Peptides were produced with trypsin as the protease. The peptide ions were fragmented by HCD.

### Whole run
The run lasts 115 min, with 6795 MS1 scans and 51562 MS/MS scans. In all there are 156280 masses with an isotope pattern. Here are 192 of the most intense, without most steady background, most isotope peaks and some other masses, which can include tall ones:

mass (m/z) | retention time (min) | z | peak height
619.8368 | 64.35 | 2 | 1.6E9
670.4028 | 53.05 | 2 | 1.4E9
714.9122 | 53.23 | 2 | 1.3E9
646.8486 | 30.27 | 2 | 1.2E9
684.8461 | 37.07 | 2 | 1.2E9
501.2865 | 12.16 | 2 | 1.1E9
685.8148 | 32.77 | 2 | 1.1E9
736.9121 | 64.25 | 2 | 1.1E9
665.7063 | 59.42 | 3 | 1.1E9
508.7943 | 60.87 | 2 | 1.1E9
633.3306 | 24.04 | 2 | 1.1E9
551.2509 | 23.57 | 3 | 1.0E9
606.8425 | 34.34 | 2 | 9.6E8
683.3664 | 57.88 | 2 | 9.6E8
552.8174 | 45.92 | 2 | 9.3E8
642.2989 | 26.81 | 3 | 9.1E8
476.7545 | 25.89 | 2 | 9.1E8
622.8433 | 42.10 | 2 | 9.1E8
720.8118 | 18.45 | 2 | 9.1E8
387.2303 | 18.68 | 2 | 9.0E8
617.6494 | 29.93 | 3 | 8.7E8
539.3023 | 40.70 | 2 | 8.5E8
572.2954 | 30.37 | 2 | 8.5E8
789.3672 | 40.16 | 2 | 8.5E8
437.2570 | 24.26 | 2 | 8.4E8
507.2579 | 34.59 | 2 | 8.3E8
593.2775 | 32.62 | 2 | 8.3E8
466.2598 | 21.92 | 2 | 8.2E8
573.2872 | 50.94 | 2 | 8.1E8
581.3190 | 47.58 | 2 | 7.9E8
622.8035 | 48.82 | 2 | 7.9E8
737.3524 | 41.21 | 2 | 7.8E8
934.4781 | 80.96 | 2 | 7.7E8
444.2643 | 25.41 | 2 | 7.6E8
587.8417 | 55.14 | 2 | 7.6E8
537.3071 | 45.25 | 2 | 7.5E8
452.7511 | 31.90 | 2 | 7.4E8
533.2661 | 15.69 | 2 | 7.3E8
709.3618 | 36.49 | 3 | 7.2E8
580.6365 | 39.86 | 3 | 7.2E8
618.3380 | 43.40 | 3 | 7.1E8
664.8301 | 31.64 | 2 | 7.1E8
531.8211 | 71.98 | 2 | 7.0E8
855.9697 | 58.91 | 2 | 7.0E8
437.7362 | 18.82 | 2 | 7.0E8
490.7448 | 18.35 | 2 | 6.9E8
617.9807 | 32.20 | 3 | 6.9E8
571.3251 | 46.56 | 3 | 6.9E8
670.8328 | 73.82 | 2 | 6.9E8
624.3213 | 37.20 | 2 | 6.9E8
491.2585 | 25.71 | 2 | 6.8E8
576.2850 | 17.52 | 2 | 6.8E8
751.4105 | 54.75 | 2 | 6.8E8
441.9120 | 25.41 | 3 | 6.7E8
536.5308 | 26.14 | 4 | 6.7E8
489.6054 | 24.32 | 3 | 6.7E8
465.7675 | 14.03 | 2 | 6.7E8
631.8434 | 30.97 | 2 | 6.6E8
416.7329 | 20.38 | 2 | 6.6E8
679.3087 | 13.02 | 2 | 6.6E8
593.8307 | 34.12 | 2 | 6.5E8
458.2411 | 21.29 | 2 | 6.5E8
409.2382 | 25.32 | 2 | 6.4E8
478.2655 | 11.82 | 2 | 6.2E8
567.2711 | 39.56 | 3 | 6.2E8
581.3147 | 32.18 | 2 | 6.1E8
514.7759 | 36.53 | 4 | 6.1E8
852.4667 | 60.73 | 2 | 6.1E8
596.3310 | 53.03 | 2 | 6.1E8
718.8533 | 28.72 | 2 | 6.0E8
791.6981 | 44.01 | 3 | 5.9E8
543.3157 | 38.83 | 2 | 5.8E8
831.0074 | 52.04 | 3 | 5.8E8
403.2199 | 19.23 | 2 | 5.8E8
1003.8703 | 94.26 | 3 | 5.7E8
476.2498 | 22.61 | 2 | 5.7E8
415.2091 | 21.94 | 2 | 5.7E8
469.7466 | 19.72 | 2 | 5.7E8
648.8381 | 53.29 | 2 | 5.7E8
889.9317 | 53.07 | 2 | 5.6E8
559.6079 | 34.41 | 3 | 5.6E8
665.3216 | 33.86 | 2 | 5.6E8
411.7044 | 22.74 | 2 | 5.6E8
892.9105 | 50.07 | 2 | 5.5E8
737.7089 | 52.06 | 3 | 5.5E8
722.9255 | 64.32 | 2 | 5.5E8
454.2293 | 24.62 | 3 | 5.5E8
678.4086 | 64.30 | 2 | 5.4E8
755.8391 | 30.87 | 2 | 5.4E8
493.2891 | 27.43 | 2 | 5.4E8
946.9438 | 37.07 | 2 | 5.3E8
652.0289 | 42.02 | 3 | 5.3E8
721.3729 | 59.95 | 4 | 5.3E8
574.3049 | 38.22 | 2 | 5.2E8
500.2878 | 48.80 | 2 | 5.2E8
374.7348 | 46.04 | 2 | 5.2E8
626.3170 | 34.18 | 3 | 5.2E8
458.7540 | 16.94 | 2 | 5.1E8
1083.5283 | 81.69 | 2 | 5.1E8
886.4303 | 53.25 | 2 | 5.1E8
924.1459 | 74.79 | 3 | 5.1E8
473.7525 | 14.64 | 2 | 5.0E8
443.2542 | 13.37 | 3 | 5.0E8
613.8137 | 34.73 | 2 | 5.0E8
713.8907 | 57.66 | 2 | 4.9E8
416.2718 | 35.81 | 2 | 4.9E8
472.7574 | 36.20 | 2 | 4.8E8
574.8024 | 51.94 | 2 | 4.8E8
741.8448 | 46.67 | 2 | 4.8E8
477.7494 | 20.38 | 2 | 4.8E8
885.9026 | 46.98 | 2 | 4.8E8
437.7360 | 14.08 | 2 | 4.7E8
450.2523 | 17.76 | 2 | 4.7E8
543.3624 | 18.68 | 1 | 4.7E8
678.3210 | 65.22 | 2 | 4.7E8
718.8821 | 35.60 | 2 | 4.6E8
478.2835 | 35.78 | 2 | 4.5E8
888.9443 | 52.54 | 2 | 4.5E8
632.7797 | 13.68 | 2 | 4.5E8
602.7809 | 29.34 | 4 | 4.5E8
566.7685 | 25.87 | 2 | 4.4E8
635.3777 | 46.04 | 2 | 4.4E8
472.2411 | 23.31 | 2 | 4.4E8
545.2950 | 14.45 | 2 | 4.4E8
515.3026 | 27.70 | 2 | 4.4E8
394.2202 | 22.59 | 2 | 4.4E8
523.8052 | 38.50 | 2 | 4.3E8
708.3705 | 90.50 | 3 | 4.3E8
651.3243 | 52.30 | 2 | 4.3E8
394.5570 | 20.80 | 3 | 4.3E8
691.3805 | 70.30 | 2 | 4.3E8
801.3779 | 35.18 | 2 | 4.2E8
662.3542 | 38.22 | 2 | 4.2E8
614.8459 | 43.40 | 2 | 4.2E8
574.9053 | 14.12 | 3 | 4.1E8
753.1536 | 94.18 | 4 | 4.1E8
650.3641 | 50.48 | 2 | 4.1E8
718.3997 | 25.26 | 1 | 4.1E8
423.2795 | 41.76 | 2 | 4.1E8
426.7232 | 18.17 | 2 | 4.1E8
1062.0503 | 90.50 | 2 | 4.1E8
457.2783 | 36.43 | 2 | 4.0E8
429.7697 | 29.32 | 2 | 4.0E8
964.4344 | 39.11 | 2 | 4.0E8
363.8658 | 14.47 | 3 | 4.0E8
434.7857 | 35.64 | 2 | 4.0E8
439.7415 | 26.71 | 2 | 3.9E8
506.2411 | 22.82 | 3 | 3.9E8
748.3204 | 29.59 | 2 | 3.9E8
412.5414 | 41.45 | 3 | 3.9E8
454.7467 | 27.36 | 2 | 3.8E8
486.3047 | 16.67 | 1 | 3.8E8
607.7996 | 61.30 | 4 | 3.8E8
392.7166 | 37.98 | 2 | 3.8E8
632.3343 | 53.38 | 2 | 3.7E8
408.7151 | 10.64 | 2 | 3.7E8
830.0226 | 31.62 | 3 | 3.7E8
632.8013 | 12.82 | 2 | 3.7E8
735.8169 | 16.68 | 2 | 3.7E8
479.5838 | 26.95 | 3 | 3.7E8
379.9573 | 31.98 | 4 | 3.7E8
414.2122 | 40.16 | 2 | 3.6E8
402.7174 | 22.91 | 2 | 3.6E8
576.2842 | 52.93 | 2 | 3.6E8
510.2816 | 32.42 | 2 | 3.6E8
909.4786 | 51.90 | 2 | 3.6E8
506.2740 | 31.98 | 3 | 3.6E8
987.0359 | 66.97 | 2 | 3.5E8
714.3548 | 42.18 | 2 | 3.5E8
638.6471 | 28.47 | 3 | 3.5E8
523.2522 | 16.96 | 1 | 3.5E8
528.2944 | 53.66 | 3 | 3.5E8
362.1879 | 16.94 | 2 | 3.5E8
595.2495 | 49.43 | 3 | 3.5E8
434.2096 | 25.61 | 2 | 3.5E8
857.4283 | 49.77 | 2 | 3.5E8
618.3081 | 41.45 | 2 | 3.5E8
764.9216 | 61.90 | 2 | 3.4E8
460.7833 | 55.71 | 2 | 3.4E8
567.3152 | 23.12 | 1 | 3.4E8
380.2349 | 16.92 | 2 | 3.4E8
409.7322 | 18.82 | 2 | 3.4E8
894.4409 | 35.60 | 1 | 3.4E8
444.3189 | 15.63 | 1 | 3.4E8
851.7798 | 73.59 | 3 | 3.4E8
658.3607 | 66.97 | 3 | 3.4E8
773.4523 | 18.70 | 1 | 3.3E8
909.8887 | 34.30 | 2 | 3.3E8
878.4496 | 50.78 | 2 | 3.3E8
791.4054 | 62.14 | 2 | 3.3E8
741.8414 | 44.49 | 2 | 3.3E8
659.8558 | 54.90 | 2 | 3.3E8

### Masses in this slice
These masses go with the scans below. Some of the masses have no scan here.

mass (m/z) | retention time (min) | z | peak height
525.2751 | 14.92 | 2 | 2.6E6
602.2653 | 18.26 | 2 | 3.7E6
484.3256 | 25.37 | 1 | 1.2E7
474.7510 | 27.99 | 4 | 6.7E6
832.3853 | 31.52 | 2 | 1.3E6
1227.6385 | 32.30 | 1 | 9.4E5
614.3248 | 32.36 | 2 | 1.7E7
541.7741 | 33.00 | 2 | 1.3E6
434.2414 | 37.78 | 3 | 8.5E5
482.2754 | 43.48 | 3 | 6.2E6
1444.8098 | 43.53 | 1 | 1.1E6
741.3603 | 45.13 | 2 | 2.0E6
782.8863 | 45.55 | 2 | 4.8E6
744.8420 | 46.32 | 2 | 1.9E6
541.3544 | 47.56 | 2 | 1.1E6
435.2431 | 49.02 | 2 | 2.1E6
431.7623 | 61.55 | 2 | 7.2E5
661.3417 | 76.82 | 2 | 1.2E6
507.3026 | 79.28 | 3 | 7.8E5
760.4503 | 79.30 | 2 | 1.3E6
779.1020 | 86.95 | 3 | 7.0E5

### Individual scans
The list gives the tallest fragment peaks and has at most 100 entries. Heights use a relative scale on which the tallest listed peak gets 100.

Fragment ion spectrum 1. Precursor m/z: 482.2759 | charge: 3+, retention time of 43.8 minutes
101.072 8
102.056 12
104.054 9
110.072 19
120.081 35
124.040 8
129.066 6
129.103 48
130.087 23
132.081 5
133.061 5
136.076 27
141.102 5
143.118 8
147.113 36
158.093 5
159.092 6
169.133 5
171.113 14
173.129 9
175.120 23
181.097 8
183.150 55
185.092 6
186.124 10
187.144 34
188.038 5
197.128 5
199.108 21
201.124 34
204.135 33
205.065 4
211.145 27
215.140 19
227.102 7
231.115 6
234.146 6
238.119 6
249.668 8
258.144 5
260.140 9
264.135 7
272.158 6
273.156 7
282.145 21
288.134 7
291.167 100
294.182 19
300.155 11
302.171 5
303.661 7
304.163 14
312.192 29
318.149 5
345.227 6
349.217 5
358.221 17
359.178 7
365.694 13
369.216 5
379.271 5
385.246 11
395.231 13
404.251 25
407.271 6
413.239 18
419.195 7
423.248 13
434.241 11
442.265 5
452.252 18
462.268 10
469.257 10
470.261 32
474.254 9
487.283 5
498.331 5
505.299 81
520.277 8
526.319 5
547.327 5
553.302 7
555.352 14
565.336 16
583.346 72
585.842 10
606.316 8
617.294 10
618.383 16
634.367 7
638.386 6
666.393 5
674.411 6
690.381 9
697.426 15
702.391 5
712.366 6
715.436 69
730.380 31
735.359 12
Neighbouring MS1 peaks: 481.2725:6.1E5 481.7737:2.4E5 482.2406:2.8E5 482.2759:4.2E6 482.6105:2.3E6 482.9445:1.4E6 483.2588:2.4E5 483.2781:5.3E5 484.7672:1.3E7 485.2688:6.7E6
Assigned peaks: 104.054 (immonium M), 129.103 (y1-H2O), 130.087 (y1-NH3), 143.118 (internal IG-CO), 147.113 (y1), 171.113 (internal IG), 173.129 (internal IS-CO), 181.097 (internal PT-H2O), 183.150 (a2), 186.124 (y2-H2O), 187.144 (internal TI-CO), 197.128 (internal TI-H2O), 199.108 (internal PT), 201.124 (internal IS), 204.135 (y2), 205.065 (internal GM[+15.9949]), 211.145 (b2), 215.140 (internal TI), 258.144 (internal ISG), 273.156 (y3-H2O), 282.145 (internal PTT-H2O), 291.167 (y3), 294.182 (b3-H2O), 300.155 (internal PTT), 302.171 (internal TIS), 312.192 (b3), 318.149 (internal IGM[+15.9949]), 349.217 (y7-H2O++), 358.221 (y7++), 385.246 (a4), 395.231 (b4-H2O), 404.251 (y4), 413.239 (b4), 419.195 (internal TIGM[+15.9949]), 470.261 (internal PTTIG), 487.283 (y5-H2O), 498.331 (a5), 505.299 (y5), 526.319 (b5), 555.352 (a6), 565.336 (b6-H2O), 583.346 (b6), 617.294 (internal PTTIGM[+15.9949]), 618.383 (y6), 697.426 (y7-H2O), 702.391 (a7), 712.366 (b7-H2O), 715.436 (y7), 730.380 (b7)
Best hit: IPTTIGM[+15.9949]PLTISGK (probable)

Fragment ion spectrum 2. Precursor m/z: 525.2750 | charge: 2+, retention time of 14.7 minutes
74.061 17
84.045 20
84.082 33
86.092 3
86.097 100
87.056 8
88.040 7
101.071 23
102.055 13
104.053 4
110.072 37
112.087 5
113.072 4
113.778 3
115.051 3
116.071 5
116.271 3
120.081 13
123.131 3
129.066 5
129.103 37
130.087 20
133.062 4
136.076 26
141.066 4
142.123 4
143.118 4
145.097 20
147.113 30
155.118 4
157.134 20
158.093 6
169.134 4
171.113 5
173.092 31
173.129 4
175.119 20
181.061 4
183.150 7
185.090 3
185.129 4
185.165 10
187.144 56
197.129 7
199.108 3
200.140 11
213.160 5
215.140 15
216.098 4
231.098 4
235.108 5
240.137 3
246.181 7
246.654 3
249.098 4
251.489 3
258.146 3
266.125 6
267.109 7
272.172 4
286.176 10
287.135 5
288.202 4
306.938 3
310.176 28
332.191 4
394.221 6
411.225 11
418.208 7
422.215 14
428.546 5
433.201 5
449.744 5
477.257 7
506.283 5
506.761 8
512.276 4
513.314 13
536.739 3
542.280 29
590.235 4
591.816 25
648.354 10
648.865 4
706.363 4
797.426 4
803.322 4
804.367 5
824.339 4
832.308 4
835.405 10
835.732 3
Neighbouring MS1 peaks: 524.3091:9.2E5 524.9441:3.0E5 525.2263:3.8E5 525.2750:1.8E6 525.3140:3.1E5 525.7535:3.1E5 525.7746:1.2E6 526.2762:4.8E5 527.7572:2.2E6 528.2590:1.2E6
Assigned peaks: 74.061 (a1), 84.045 (immonium E-H2O), 84.082 (immonium K-NH3), 86.097 (immonium L/I), 102.055 (immonium E), 110.072 (immonium H), 129.103 (y1-H2O), 130.087 (y1-NH3), 147.113 (y1), 187.144 (a2), 197.129 (b2-H2O), 215.140 (b2), 246.181 (y2), 418.208 (y7++), 512.276 (y4), 706.363 (y6), 804.367 (b7), 835.405 (y7)
Best hit: TIEGHHEVK (uncertain)

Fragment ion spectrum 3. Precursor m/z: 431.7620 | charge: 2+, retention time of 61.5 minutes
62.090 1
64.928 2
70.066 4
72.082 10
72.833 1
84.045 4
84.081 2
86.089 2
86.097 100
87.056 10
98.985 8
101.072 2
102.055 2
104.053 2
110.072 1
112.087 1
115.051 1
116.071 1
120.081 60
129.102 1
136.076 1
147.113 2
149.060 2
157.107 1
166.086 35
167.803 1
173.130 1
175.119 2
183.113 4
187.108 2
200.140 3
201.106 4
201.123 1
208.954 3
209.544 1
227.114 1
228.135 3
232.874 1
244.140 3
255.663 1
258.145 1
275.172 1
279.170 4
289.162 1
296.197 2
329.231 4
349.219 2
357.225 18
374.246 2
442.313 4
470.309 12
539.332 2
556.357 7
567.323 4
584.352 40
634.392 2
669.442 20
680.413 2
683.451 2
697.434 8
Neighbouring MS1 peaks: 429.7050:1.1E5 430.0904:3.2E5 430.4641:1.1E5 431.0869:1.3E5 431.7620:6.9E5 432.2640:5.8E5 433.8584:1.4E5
Assigned peaks: 86.097 (immonium L/I), 87.056 (immonium N), 112.087 (immonium R-NH3), 120.081 (immonium F), 166.086 (y1), 173.130 (internal SI-CO), 183.113 (internal SI-H2O), 200.140 (internal LN-CO), 201.123 (internal SI), 227.114 (b2-NH3), 228.135 (internal LN), 244.140 (b2), 279.170 (y2), 329.231 (a3), 349.219 (b6++), 357.225 (b3), 442.313 (a4), 470.309 (b4), 556.357 (a5), 567.323 (b5-NH3), 584.352 (b5), 669.442 (a6), 680.413 (b6-NH3), 697.434 (b6)
Best hit: RSILNLF (probable)

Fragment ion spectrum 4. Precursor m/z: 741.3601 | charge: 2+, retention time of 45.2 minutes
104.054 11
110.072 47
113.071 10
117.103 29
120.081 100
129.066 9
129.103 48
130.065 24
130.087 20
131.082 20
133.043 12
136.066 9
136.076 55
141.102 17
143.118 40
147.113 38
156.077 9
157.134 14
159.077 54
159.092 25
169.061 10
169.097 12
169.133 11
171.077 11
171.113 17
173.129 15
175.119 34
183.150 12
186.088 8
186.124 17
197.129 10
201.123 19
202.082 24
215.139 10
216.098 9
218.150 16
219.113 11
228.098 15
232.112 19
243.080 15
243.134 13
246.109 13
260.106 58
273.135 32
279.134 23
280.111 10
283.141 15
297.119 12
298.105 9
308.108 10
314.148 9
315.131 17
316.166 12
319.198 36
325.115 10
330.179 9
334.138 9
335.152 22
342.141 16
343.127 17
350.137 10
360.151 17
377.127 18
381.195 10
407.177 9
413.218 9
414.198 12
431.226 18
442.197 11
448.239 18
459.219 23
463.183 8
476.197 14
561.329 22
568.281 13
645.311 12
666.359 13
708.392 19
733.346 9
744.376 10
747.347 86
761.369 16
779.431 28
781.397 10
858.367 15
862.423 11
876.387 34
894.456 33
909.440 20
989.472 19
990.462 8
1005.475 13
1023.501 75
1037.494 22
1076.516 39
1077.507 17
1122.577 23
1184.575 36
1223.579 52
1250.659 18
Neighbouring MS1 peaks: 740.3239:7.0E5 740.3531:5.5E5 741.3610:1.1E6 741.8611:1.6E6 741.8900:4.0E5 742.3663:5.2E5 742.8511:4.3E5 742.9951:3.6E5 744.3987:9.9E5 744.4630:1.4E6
Assigned peaks: 120.081 (immonium F), 129.103 (y1-H2O), 130.087 (y1-NH3), 131.082 (a2), 147.113 (y1), 159.077 (b2), 201.123 (y2-NH3), 218.150 (y2), 228.098 (b3-H2O), 246.109 (b3), 319.198 (y3), 334.138 (internal DAF), 342.141 (b4-H2O), 343.127 (b4-NH3), 360.151 (b4), 431.226 (a5), 442.197 (b5-NH3), 448.239 (y4), 459.219 (b5), 463.183 (internal EDAF), 561.329 (y5), 708.392 (y6), 779.431 (y7), 894.456 (y8), 1023.501 (y9), 1122.577 (y10)
Best hit: TGSNVEDAFLETAK (secure)
Probable second peptide in the scan: VC[+57.0215]FSIEPVSEC[+57.0215]R, 2+, precursor 741.84. Ions: 175.119 (y1), 260.106 (b2), 335.152 (y2), 407.177 (b3), 747.347 (y6), 876.387 (y7), 989.472 (y8), 1223.579 (y10)

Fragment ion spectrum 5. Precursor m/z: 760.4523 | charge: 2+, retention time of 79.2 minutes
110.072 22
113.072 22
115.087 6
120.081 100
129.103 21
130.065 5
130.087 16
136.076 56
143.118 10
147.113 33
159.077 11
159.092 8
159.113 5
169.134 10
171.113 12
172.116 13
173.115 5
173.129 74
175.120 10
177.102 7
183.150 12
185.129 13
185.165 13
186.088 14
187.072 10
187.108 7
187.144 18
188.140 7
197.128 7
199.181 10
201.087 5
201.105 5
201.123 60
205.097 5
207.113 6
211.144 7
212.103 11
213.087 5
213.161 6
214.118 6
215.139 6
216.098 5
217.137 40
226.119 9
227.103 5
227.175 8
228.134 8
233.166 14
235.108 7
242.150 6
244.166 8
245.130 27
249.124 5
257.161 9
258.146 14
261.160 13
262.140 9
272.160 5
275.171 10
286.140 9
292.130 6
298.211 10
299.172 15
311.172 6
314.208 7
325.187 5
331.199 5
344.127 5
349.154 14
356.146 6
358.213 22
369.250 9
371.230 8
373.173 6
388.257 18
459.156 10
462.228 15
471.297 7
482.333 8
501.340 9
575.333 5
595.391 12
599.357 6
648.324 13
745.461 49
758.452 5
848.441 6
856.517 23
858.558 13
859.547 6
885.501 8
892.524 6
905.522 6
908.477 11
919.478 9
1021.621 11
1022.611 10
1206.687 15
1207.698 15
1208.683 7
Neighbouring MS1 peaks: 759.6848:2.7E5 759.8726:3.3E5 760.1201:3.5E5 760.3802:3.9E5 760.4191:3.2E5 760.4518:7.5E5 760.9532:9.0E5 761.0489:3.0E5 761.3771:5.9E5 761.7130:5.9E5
Assigned peaks: 120.081 (immonium F), 129.103 (y1-H2O), 130.087 (y1-NH3), 136.076 (immonium Y), 147.113 (y1), 173.129 (a2), 201.123 (b2), 257.161 (y2-H2O), 258.146 (y2-NH3), 275.171 (y2), 299.172 (internal IGQ), 314.208 (b3), 349.154 (internal GQY), 358.213 (internal LPF), 371.230 (b4), 388.257 (y3), 471.297 (internal LPFI), 501.340 (y4), 575.333 (y9++), 599.357 (internal PFILQ), 745.461 (y6), 1206.687 (y10), 1207.698 (y10 iso1)
Best hit: SIIGQYLPFILQK (secure)

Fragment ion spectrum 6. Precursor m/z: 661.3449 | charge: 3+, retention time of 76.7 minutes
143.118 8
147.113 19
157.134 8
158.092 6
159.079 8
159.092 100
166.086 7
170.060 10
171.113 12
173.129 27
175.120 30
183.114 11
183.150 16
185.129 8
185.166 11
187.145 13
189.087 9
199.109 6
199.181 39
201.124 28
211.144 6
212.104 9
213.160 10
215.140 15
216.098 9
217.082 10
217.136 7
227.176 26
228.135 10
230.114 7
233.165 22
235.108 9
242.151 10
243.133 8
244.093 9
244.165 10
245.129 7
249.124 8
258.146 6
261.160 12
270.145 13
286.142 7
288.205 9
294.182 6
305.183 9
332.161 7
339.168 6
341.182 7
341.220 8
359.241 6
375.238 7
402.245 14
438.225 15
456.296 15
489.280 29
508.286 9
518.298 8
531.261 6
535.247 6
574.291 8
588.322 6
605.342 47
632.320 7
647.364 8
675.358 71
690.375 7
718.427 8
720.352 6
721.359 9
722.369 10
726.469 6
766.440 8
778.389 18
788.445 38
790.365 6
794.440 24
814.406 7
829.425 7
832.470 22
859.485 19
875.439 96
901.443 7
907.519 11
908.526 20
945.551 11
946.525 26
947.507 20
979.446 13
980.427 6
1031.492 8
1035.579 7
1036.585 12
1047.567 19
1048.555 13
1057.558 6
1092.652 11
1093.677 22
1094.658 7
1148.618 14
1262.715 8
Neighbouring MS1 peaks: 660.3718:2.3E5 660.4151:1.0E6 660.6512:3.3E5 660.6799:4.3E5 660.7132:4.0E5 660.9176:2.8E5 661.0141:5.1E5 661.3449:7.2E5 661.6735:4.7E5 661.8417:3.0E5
Assigned peaks: 158.092 (y1-NH3), 159.092 (immonium W), 173.129 (a2), 175.120 (y1), 183.114 (b2-H2O), 201.124 (b2), 270.145 (b3-H2O), 288.205 (y2), 341.182 (b4-H2O), 375.238 (y3), 489.280 (y4), 675.358 (y5), 788.445 (y6), 814.406 (b8-H2O), 859.485 (y7), 946.525 (y8), 1047.567 (y9), 1148.618 (y10)
Best hit: VTSAWSSLTTSALWNSIR isolated at M+2 (secure)

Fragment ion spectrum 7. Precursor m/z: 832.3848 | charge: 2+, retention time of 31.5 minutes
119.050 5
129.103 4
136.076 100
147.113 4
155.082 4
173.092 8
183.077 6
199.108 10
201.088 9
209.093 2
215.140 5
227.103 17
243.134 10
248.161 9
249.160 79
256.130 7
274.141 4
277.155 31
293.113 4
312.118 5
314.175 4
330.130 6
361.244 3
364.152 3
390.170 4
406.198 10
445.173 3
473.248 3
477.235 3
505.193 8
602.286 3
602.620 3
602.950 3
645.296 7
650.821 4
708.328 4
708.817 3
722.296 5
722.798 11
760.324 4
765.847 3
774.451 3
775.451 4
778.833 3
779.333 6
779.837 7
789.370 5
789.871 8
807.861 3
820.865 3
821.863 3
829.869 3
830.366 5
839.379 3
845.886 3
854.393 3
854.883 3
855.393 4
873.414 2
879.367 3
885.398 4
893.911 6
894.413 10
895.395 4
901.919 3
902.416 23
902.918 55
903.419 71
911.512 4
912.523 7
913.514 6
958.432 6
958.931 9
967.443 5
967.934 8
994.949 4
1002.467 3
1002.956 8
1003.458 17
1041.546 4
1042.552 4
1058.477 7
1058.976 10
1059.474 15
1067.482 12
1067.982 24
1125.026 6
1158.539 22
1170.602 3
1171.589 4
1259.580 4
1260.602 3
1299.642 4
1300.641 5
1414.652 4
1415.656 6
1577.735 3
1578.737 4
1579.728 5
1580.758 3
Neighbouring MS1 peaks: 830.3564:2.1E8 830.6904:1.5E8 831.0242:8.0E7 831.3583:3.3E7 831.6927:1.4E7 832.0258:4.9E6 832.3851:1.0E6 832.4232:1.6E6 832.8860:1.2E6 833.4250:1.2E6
Assigned peaks: 256.130 (b3-H2O), 274.141 (b3), 473.248 (y4), 645.296 (y6), 760.324 (y7), 855.393 (y8-H2O), 873.414 (y8), 1058.477 (b11-H2O), 1158.539 (y11), 1259.580 (y12)
Best hit: SSVMTPTSLDGDNSPR (probable)

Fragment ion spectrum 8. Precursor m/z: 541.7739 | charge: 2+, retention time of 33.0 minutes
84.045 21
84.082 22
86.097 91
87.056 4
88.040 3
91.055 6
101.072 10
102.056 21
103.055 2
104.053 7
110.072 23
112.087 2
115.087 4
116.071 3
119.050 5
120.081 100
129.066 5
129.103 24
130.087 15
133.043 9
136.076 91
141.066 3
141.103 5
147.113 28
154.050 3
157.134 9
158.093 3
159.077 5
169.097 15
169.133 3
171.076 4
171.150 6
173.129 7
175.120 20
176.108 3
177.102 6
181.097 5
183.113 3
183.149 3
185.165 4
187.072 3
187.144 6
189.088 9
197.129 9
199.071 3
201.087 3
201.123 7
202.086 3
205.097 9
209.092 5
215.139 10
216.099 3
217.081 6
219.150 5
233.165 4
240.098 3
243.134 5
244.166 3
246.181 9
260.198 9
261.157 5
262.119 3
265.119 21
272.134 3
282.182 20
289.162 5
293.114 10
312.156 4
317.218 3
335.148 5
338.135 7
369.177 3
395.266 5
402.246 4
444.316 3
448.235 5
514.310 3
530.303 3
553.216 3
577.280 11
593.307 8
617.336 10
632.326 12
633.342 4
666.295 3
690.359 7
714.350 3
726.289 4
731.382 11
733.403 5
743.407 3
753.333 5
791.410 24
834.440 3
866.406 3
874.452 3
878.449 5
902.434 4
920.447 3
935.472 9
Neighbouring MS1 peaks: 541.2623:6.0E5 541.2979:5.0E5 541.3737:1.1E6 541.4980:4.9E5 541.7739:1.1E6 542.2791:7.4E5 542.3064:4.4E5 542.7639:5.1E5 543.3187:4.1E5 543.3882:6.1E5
Assigned peaks: 84.045 (immonium Q-NH3), 86.097 (immonium L/I), 87.056 (immonium N), 101.072 (immonium Q), 112.087 (immonium R-NH3), 120.081 (immonium F), 158.093 (y1-NH3), 175.120 (y1), 177.102 (a2), 205.097 (b2), 272.134 (y2-NH3), 289.162 (y2), 402.246 (y3), 530.303 (y4), 617.336 (y5), 714.350 (y6-NH3), 731.382 (y6), 878.449 (y7), 935.472 (y8)
Best hit: FGFNSQINR (secure)

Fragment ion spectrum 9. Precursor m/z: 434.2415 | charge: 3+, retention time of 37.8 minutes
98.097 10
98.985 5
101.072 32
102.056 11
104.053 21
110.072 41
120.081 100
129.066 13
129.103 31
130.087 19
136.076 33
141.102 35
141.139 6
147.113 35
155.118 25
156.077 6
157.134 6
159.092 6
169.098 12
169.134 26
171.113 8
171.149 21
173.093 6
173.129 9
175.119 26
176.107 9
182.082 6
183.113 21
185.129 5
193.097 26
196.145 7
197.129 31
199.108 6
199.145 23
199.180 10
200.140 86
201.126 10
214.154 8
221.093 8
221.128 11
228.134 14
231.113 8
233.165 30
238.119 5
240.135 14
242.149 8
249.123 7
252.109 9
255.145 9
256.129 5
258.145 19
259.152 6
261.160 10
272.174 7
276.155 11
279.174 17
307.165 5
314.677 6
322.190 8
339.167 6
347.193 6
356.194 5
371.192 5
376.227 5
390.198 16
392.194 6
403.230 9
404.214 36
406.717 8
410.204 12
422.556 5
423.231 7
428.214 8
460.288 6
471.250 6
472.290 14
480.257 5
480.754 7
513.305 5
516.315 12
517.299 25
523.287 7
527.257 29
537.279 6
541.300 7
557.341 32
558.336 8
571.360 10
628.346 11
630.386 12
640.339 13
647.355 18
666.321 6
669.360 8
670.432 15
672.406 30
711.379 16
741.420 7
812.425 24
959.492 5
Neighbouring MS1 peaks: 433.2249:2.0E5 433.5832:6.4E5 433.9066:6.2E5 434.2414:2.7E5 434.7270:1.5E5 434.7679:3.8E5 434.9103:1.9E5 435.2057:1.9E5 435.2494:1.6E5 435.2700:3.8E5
Assigned peaks: no assignments
Best hit: unidentified

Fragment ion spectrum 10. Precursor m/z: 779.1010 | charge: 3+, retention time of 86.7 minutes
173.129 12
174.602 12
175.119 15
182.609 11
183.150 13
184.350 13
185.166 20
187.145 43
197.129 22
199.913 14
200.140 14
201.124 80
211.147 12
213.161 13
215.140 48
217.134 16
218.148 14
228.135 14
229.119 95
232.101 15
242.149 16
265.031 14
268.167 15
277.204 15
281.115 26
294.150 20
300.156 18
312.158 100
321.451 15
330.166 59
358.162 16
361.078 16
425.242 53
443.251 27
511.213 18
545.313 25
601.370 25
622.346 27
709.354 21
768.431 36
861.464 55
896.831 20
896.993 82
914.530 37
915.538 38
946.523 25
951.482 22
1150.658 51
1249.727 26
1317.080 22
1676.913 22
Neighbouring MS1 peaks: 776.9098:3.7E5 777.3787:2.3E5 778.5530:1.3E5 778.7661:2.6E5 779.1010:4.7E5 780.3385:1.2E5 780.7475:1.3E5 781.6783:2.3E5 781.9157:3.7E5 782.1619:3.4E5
Assigned peaks: no assignments
Best hit: no peptide assigned

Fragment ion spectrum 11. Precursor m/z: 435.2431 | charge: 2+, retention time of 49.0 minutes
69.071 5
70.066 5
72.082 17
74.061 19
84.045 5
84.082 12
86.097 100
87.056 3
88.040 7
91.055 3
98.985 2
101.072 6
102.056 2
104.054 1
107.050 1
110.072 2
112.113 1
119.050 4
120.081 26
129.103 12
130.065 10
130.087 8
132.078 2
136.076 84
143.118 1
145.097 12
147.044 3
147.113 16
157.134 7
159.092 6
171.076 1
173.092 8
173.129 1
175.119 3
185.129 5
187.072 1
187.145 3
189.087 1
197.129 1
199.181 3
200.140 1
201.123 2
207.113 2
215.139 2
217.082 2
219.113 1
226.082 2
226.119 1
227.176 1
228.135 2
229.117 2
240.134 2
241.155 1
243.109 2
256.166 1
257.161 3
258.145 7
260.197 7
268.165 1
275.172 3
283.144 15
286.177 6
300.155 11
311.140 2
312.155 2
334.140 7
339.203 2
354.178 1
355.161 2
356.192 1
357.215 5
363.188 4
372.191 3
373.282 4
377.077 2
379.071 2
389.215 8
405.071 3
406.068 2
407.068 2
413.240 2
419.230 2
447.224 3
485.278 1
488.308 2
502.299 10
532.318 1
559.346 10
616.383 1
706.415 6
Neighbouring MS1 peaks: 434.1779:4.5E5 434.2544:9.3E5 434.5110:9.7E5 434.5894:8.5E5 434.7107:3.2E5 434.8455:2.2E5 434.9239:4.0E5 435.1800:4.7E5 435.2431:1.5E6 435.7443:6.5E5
Assigned peaks: 84.082 (immonium K-NH3), 86.097 (immonium L/I), 88.040 (immonium D), 120.081 (immonium F), 129.103 (y1-H2O), 130.087 (y1-NH3), 136.076 (immonium Y), 147.113 (y1), 187.072 (internal AD), 199.181 (internal LL-CO), 201.123 (internal DL-CO), 219.113 (internal FA), 227.176 (internal LL), 229.117 (internal DL), 260.197 (y2), 283.144 (a2), 300.155 (internal ADL), 311.140 (b2), 334.140 (internal FAD), 354.178 (a3), 373.282 (y3), 413.240 (internal ADLL), 447.224 (internal FADL), 488.308 (y4), 559.346 (y5), 706.415 (y6)
Best hit: YFADLLK (secure)
Probable second peptide in the scan: TAIAIDTIINQK, 3+, precursor 434.26. Ions: 173.092 (b2), 275.172 (y2), 286.177 (b3), 357.215 (b4), 389.215 (y3), 502.299 (y4)

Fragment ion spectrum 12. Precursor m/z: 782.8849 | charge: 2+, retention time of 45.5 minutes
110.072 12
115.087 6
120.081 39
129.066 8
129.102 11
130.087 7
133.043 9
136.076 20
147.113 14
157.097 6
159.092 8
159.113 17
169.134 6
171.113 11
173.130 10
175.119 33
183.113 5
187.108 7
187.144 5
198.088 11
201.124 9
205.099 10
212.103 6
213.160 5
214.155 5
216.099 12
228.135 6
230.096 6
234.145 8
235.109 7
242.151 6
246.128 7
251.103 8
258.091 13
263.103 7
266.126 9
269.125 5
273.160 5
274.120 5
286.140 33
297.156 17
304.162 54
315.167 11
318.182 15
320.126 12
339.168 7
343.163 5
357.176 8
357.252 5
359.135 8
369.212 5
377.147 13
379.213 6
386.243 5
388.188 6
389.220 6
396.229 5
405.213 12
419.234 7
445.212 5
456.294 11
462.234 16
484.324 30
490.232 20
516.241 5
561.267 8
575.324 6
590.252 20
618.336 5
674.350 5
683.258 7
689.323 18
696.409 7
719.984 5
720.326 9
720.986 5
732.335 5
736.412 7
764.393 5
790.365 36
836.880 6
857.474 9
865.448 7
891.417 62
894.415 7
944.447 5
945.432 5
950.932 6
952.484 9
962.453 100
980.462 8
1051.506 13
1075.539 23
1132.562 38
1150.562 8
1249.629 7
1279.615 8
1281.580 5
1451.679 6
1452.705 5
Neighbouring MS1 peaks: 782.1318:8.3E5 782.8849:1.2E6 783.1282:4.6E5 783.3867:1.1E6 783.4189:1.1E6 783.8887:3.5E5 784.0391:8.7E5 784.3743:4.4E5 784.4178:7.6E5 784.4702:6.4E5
Assigned peaks: 120.081 (immonium F), 171.113 (b2), 173.130 (internal TV-CO), 175.119 (y1), 183.113 (internal TV-H2O), 201.124 (internal TV), 205.099 (internal FG), 235.109 (internal DF-CO), 242.151 (internal GLA), 263.103 (internal DF), 286.140 (b3), 297.156 (internal TVN-H2O), 304.162 (y2), 315.167 (internal TVN), 318.182 (internal FGL), 320.126 (internal GDF), 377.147 (internal GDFG), 389.220 (internal FGLA), 462.234 (a5), 490.232 (b5), 590.252 (y5), 674.350 (b7), 689.323 (y6), 790.365 (y7), 891.417 (y8), 944.447 (y9-H2O), 945.432 (y9-NH3), 962.453 (y9), 1075.539 (y10), 1132.562 (y11), 1451.679 (y14)
Best hit: IGDFGLATTVNGDER (secure)

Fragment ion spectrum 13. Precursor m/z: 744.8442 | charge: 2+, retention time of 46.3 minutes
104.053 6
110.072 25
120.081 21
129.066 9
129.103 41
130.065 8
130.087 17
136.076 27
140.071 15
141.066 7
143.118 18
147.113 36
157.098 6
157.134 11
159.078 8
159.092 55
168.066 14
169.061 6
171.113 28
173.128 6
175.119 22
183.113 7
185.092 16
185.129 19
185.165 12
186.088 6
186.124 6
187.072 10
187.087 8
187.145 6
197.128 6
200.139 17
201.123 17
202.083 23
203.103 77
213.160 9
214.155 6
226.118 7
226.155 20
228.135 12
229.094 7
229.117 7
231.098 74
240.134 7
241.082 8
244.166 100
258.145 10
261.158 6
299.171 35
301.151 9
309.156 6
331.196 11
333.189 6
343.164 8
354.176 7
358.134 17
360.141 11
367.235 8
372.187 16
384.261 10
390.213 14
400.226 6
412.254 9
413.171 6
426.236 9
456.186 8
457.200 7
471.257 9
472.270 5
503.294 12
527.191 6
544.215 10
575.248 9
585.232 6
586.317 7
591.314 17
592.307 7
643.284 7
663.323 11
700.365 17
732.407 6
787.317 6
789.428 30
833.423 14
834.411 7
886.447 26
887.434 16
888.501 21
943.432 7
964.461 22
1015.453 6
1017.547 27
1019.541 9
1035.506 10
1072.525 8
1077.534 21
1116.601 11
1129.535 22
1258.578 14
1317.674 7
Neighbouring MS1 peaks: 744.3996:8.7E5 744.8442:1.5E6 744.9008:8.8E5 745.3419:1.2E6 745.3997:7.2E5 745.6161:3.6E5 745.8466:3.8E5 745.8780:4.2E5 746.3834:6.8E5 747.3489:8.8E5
Assigned peaks: 129.103 (y1-H2O), 130.087 (y1-NH3), 147.113 (y1), 159.092 (immonium W), 203.103 (a2), 226.155 (y2-H2O), 231.098 (b2), 244.166 (y2), 343.164 (internal NEV), 358.134 (internal NNE), 360.141 (b3), 472.270 (y4), 544.215 (internal WNNE), 585.232 (b5-H2O), 586.317 (y5), 700.365 (y6), 886.447 (y7), 1072.525 (y8), 1129.535 (y9), 1258.578 (y10)
Best hit: TEEGWWNNEVPK (secure)
Probable second peptide in the scan: VASNVEVGTQLGWK, 2+, precursor 744.40. Ions: 171.113 (b2), 258.145 (b3), 372.187 (b4), 390.213 (y3), 471.257 (b5), 732.407 (y6), 789.428 (y7), 1116.601 (y10), 1317.674 (y12)

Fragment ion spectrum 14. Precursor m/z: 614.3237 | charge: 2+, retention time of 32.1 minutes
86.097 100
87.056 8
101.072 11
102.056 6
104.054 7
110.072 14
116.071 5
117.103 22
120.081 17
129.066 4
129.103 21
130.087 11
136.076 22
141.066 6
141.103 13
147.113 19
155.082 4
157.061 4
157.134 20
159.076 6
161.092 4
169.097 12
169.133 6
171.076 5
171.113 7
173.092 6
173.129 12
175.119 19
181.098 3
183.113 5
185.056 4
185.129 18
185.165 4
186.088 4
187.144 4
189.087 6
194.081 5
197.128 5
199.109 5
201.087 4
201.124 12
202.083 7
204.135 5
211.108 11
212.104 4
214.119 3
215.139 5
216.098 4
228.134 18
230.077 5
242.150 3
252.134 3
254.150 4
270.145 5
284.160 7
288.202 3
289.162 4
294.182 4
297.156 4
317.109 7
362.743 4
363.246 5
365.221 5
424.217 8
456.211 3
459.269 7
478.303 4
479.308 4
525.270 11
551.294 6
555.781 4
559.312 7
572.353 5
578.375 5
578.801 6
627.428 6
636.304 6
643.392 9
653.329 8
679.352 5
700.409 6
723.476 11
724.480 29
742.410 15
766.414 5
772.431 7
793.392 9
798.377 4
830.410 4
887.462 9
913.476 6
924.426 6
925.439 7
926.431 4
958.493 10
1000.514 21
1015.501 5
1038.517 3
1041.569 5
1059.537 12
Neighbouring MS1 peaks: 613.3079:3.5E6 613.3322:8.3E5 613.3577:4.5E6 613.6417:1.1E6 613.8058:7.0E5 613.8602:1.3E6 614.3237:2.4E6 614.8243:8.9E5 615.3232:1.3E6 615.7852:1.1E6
Assigned peaks: 86.097 (immonium L/I), 87.056 (immonium N), 102.056 (immonium E), 141.103 (a2), 169.097 (b2), 175.119 (y1), 242.150 (a3), 252.134 (b3-H2O), 270.145 (b3), 288.202 (y2), 456.211 (b5), 459.269 (y4), 572.353 (y5), 578.801 (y11++), 643.392 (y6), 772.431 (y7), 887.462 (y8), 958.493 (y9), 1059.537 (y10)
Best hit: APTADEAIGNLR (secure)
Probable second peptide in the scan: VQSFIQTGGYK, 2+, precursor 614.32. Ions: 147.113 (y1), 228.134 (b2), 424.217 (y4), 525.270 (y5), 653.329 (y6), 766.414 (y7), 913.476 (y8), 1000.514 (y9)

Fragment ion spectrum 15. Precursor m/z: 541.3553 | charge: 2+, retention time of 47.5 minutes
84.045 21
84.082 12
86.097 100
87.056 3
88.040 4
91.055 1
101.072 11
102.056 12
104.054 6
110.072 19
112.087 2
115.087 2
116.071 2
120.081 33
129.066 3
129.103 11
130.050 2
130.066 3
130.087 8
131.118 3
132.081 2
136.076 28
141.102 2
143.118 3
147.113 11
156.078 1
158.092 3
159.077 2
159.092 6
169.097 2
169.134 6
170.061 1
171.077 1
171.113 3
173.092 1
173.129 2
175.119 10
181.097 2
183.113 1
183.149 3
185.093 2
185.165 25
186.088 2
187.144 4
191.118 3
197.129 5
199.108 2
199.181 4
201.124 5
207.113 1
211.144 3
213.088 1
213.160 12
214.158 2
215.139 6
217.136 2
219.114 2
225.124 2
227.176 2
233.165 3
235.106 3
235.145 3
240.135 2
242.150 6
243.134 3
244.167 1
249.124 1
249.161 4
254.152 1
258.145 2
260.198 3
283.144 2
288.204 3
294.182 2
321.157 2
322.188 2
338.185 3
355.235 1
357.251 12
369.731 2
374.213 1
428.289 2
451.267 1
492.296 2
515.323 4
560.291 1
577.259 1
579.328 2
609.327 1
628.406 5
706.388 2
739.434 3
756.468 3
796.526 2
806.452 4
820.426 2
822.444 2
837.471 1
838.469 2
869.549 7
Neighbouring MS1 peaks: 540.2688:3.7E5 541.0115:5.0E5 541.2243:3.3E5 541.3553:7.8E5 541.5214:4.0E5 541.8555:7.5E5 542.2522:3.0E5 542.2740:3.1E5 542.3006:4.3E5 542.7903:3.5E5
Assigned peaks: 84.045 (immonium Q-NH3), 84.082 (immonium K-NH3), 86.097 (immonium L/I), 101.072 (immonium Q), 129.103 (y1-H2O), 130.087 (y1-NH3), 147.113 (y1), 185.165 (a2), 213.160 (b2), 249.161 (y5-H2O++), 260.198 (y2), 355.235 (internal ILQ), 357.251 (y3), 369.731 (y7-H2O++), 428.289 (y4), 515.323 (y5), 628.406 (y6), 739.434 (y7-NH3), 756.468 (y7), 869.549 (y8)
Best hit: VILQLSAPLK (secure)

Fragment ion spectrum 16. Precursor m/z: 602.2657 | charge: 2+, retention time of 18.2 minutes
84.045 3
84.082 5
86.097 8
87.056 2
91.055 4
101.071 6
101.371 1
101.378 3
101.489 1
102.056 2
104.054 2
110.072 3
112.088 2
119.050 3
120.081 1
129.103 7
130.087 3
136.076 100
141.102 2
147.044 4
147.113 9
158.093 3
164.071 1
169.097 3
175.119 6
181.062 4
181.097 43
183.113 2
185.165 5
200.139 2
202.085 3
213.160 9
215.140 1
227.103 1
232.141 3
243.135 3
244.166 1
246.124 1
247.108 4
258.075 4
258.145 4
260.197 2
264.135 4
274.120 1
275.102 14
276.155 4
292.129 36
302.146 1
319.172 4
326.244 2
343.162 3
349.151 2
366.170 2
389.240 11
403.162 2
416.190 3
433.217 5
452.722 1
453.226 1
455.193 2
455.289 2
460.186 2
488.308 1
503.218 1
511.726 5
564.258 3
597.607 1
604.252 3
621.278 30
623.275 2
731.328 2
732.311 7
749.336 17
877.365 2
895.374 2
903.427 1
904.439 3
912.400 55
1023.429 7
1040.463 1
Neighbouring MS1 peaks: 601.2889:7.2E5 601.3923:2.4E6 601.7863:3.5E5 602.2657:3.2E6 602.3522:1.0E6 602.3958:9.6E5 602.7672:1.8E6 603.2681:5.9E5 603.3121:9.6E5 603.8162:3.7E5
Assigned peaks: 84.045 (immonium Q-NH3), 87.056 (immonium N), 101.071 (immonium Q), 104.054 (immonium M), 112.088 (immonium R-NH3), 136.076 (immonium Y), 158.093 (y1-NH3), 175.119 (y1), 232.141 (y2), 264.135 (a2), 274.120 (b2-H2O), 275.102 (b2-NH3), 292.129 (b2), 302.146 (y3-NH3), 319.172 (y3), 349.151 (internal YQG), 366.170 (y7-H2O++), 416.190 (y4-NH3), 433.217 (y4), 455.193 (b3), 511.726 (y9-H2O++), 564.258 (y5), 604.252 (y6-NH3), 621.278 (y6), 731.328 (y7-H2O), 732.311 (y7-NH3), 749.336 (y7), 895.374 (y8-NH3), 912.400 (y8), 1023.429 (y9-NH3), 1040.463 (y9)
Best hit: YQYQGMNSGR (secure)

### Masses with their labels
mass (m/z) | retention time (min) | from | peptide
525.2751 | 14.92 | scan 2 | TIEGHHEVK (uncertain)
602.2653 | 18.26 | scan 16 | YQYQGMNSGR
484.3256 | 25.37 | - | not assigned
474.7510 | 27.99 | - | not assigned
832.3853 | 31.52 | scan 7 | SSVMTPTSLDGDNSPR
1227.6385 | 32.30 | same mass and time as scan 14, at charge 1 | APTADEAIGNLR
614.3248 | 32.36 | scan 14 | APTADEAIGNLR
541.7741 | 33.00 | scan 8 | FGFNSQINR
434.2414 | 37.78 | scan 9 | not assigned
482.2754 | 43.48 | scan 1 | IPTTIGM[+15.9949]PLTISGK
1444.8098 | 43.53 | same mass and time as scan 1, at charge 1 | IPTTIGM[+15.9949]PLTISGK
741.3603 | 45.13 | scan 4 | TGSNVEDAFLETAK
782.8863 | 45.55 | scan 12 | IGDFGLATTVNGDER
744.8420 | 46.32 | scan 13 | TEEGWWNNEVPK
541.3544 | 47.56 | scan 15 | VILQLSAPLK
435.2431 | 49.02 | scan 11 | YFADLLK
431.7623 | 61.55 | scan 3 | RSILNLF
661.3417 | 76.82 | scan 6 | VTSAWSSLTTSALWNSIR isolated at M+2
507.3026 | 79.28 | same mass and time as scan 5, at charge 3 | SIIGQYLPFILQK
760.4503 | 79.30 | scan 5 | SIIGQYLPFILQK
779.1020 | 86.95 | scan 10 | not assigned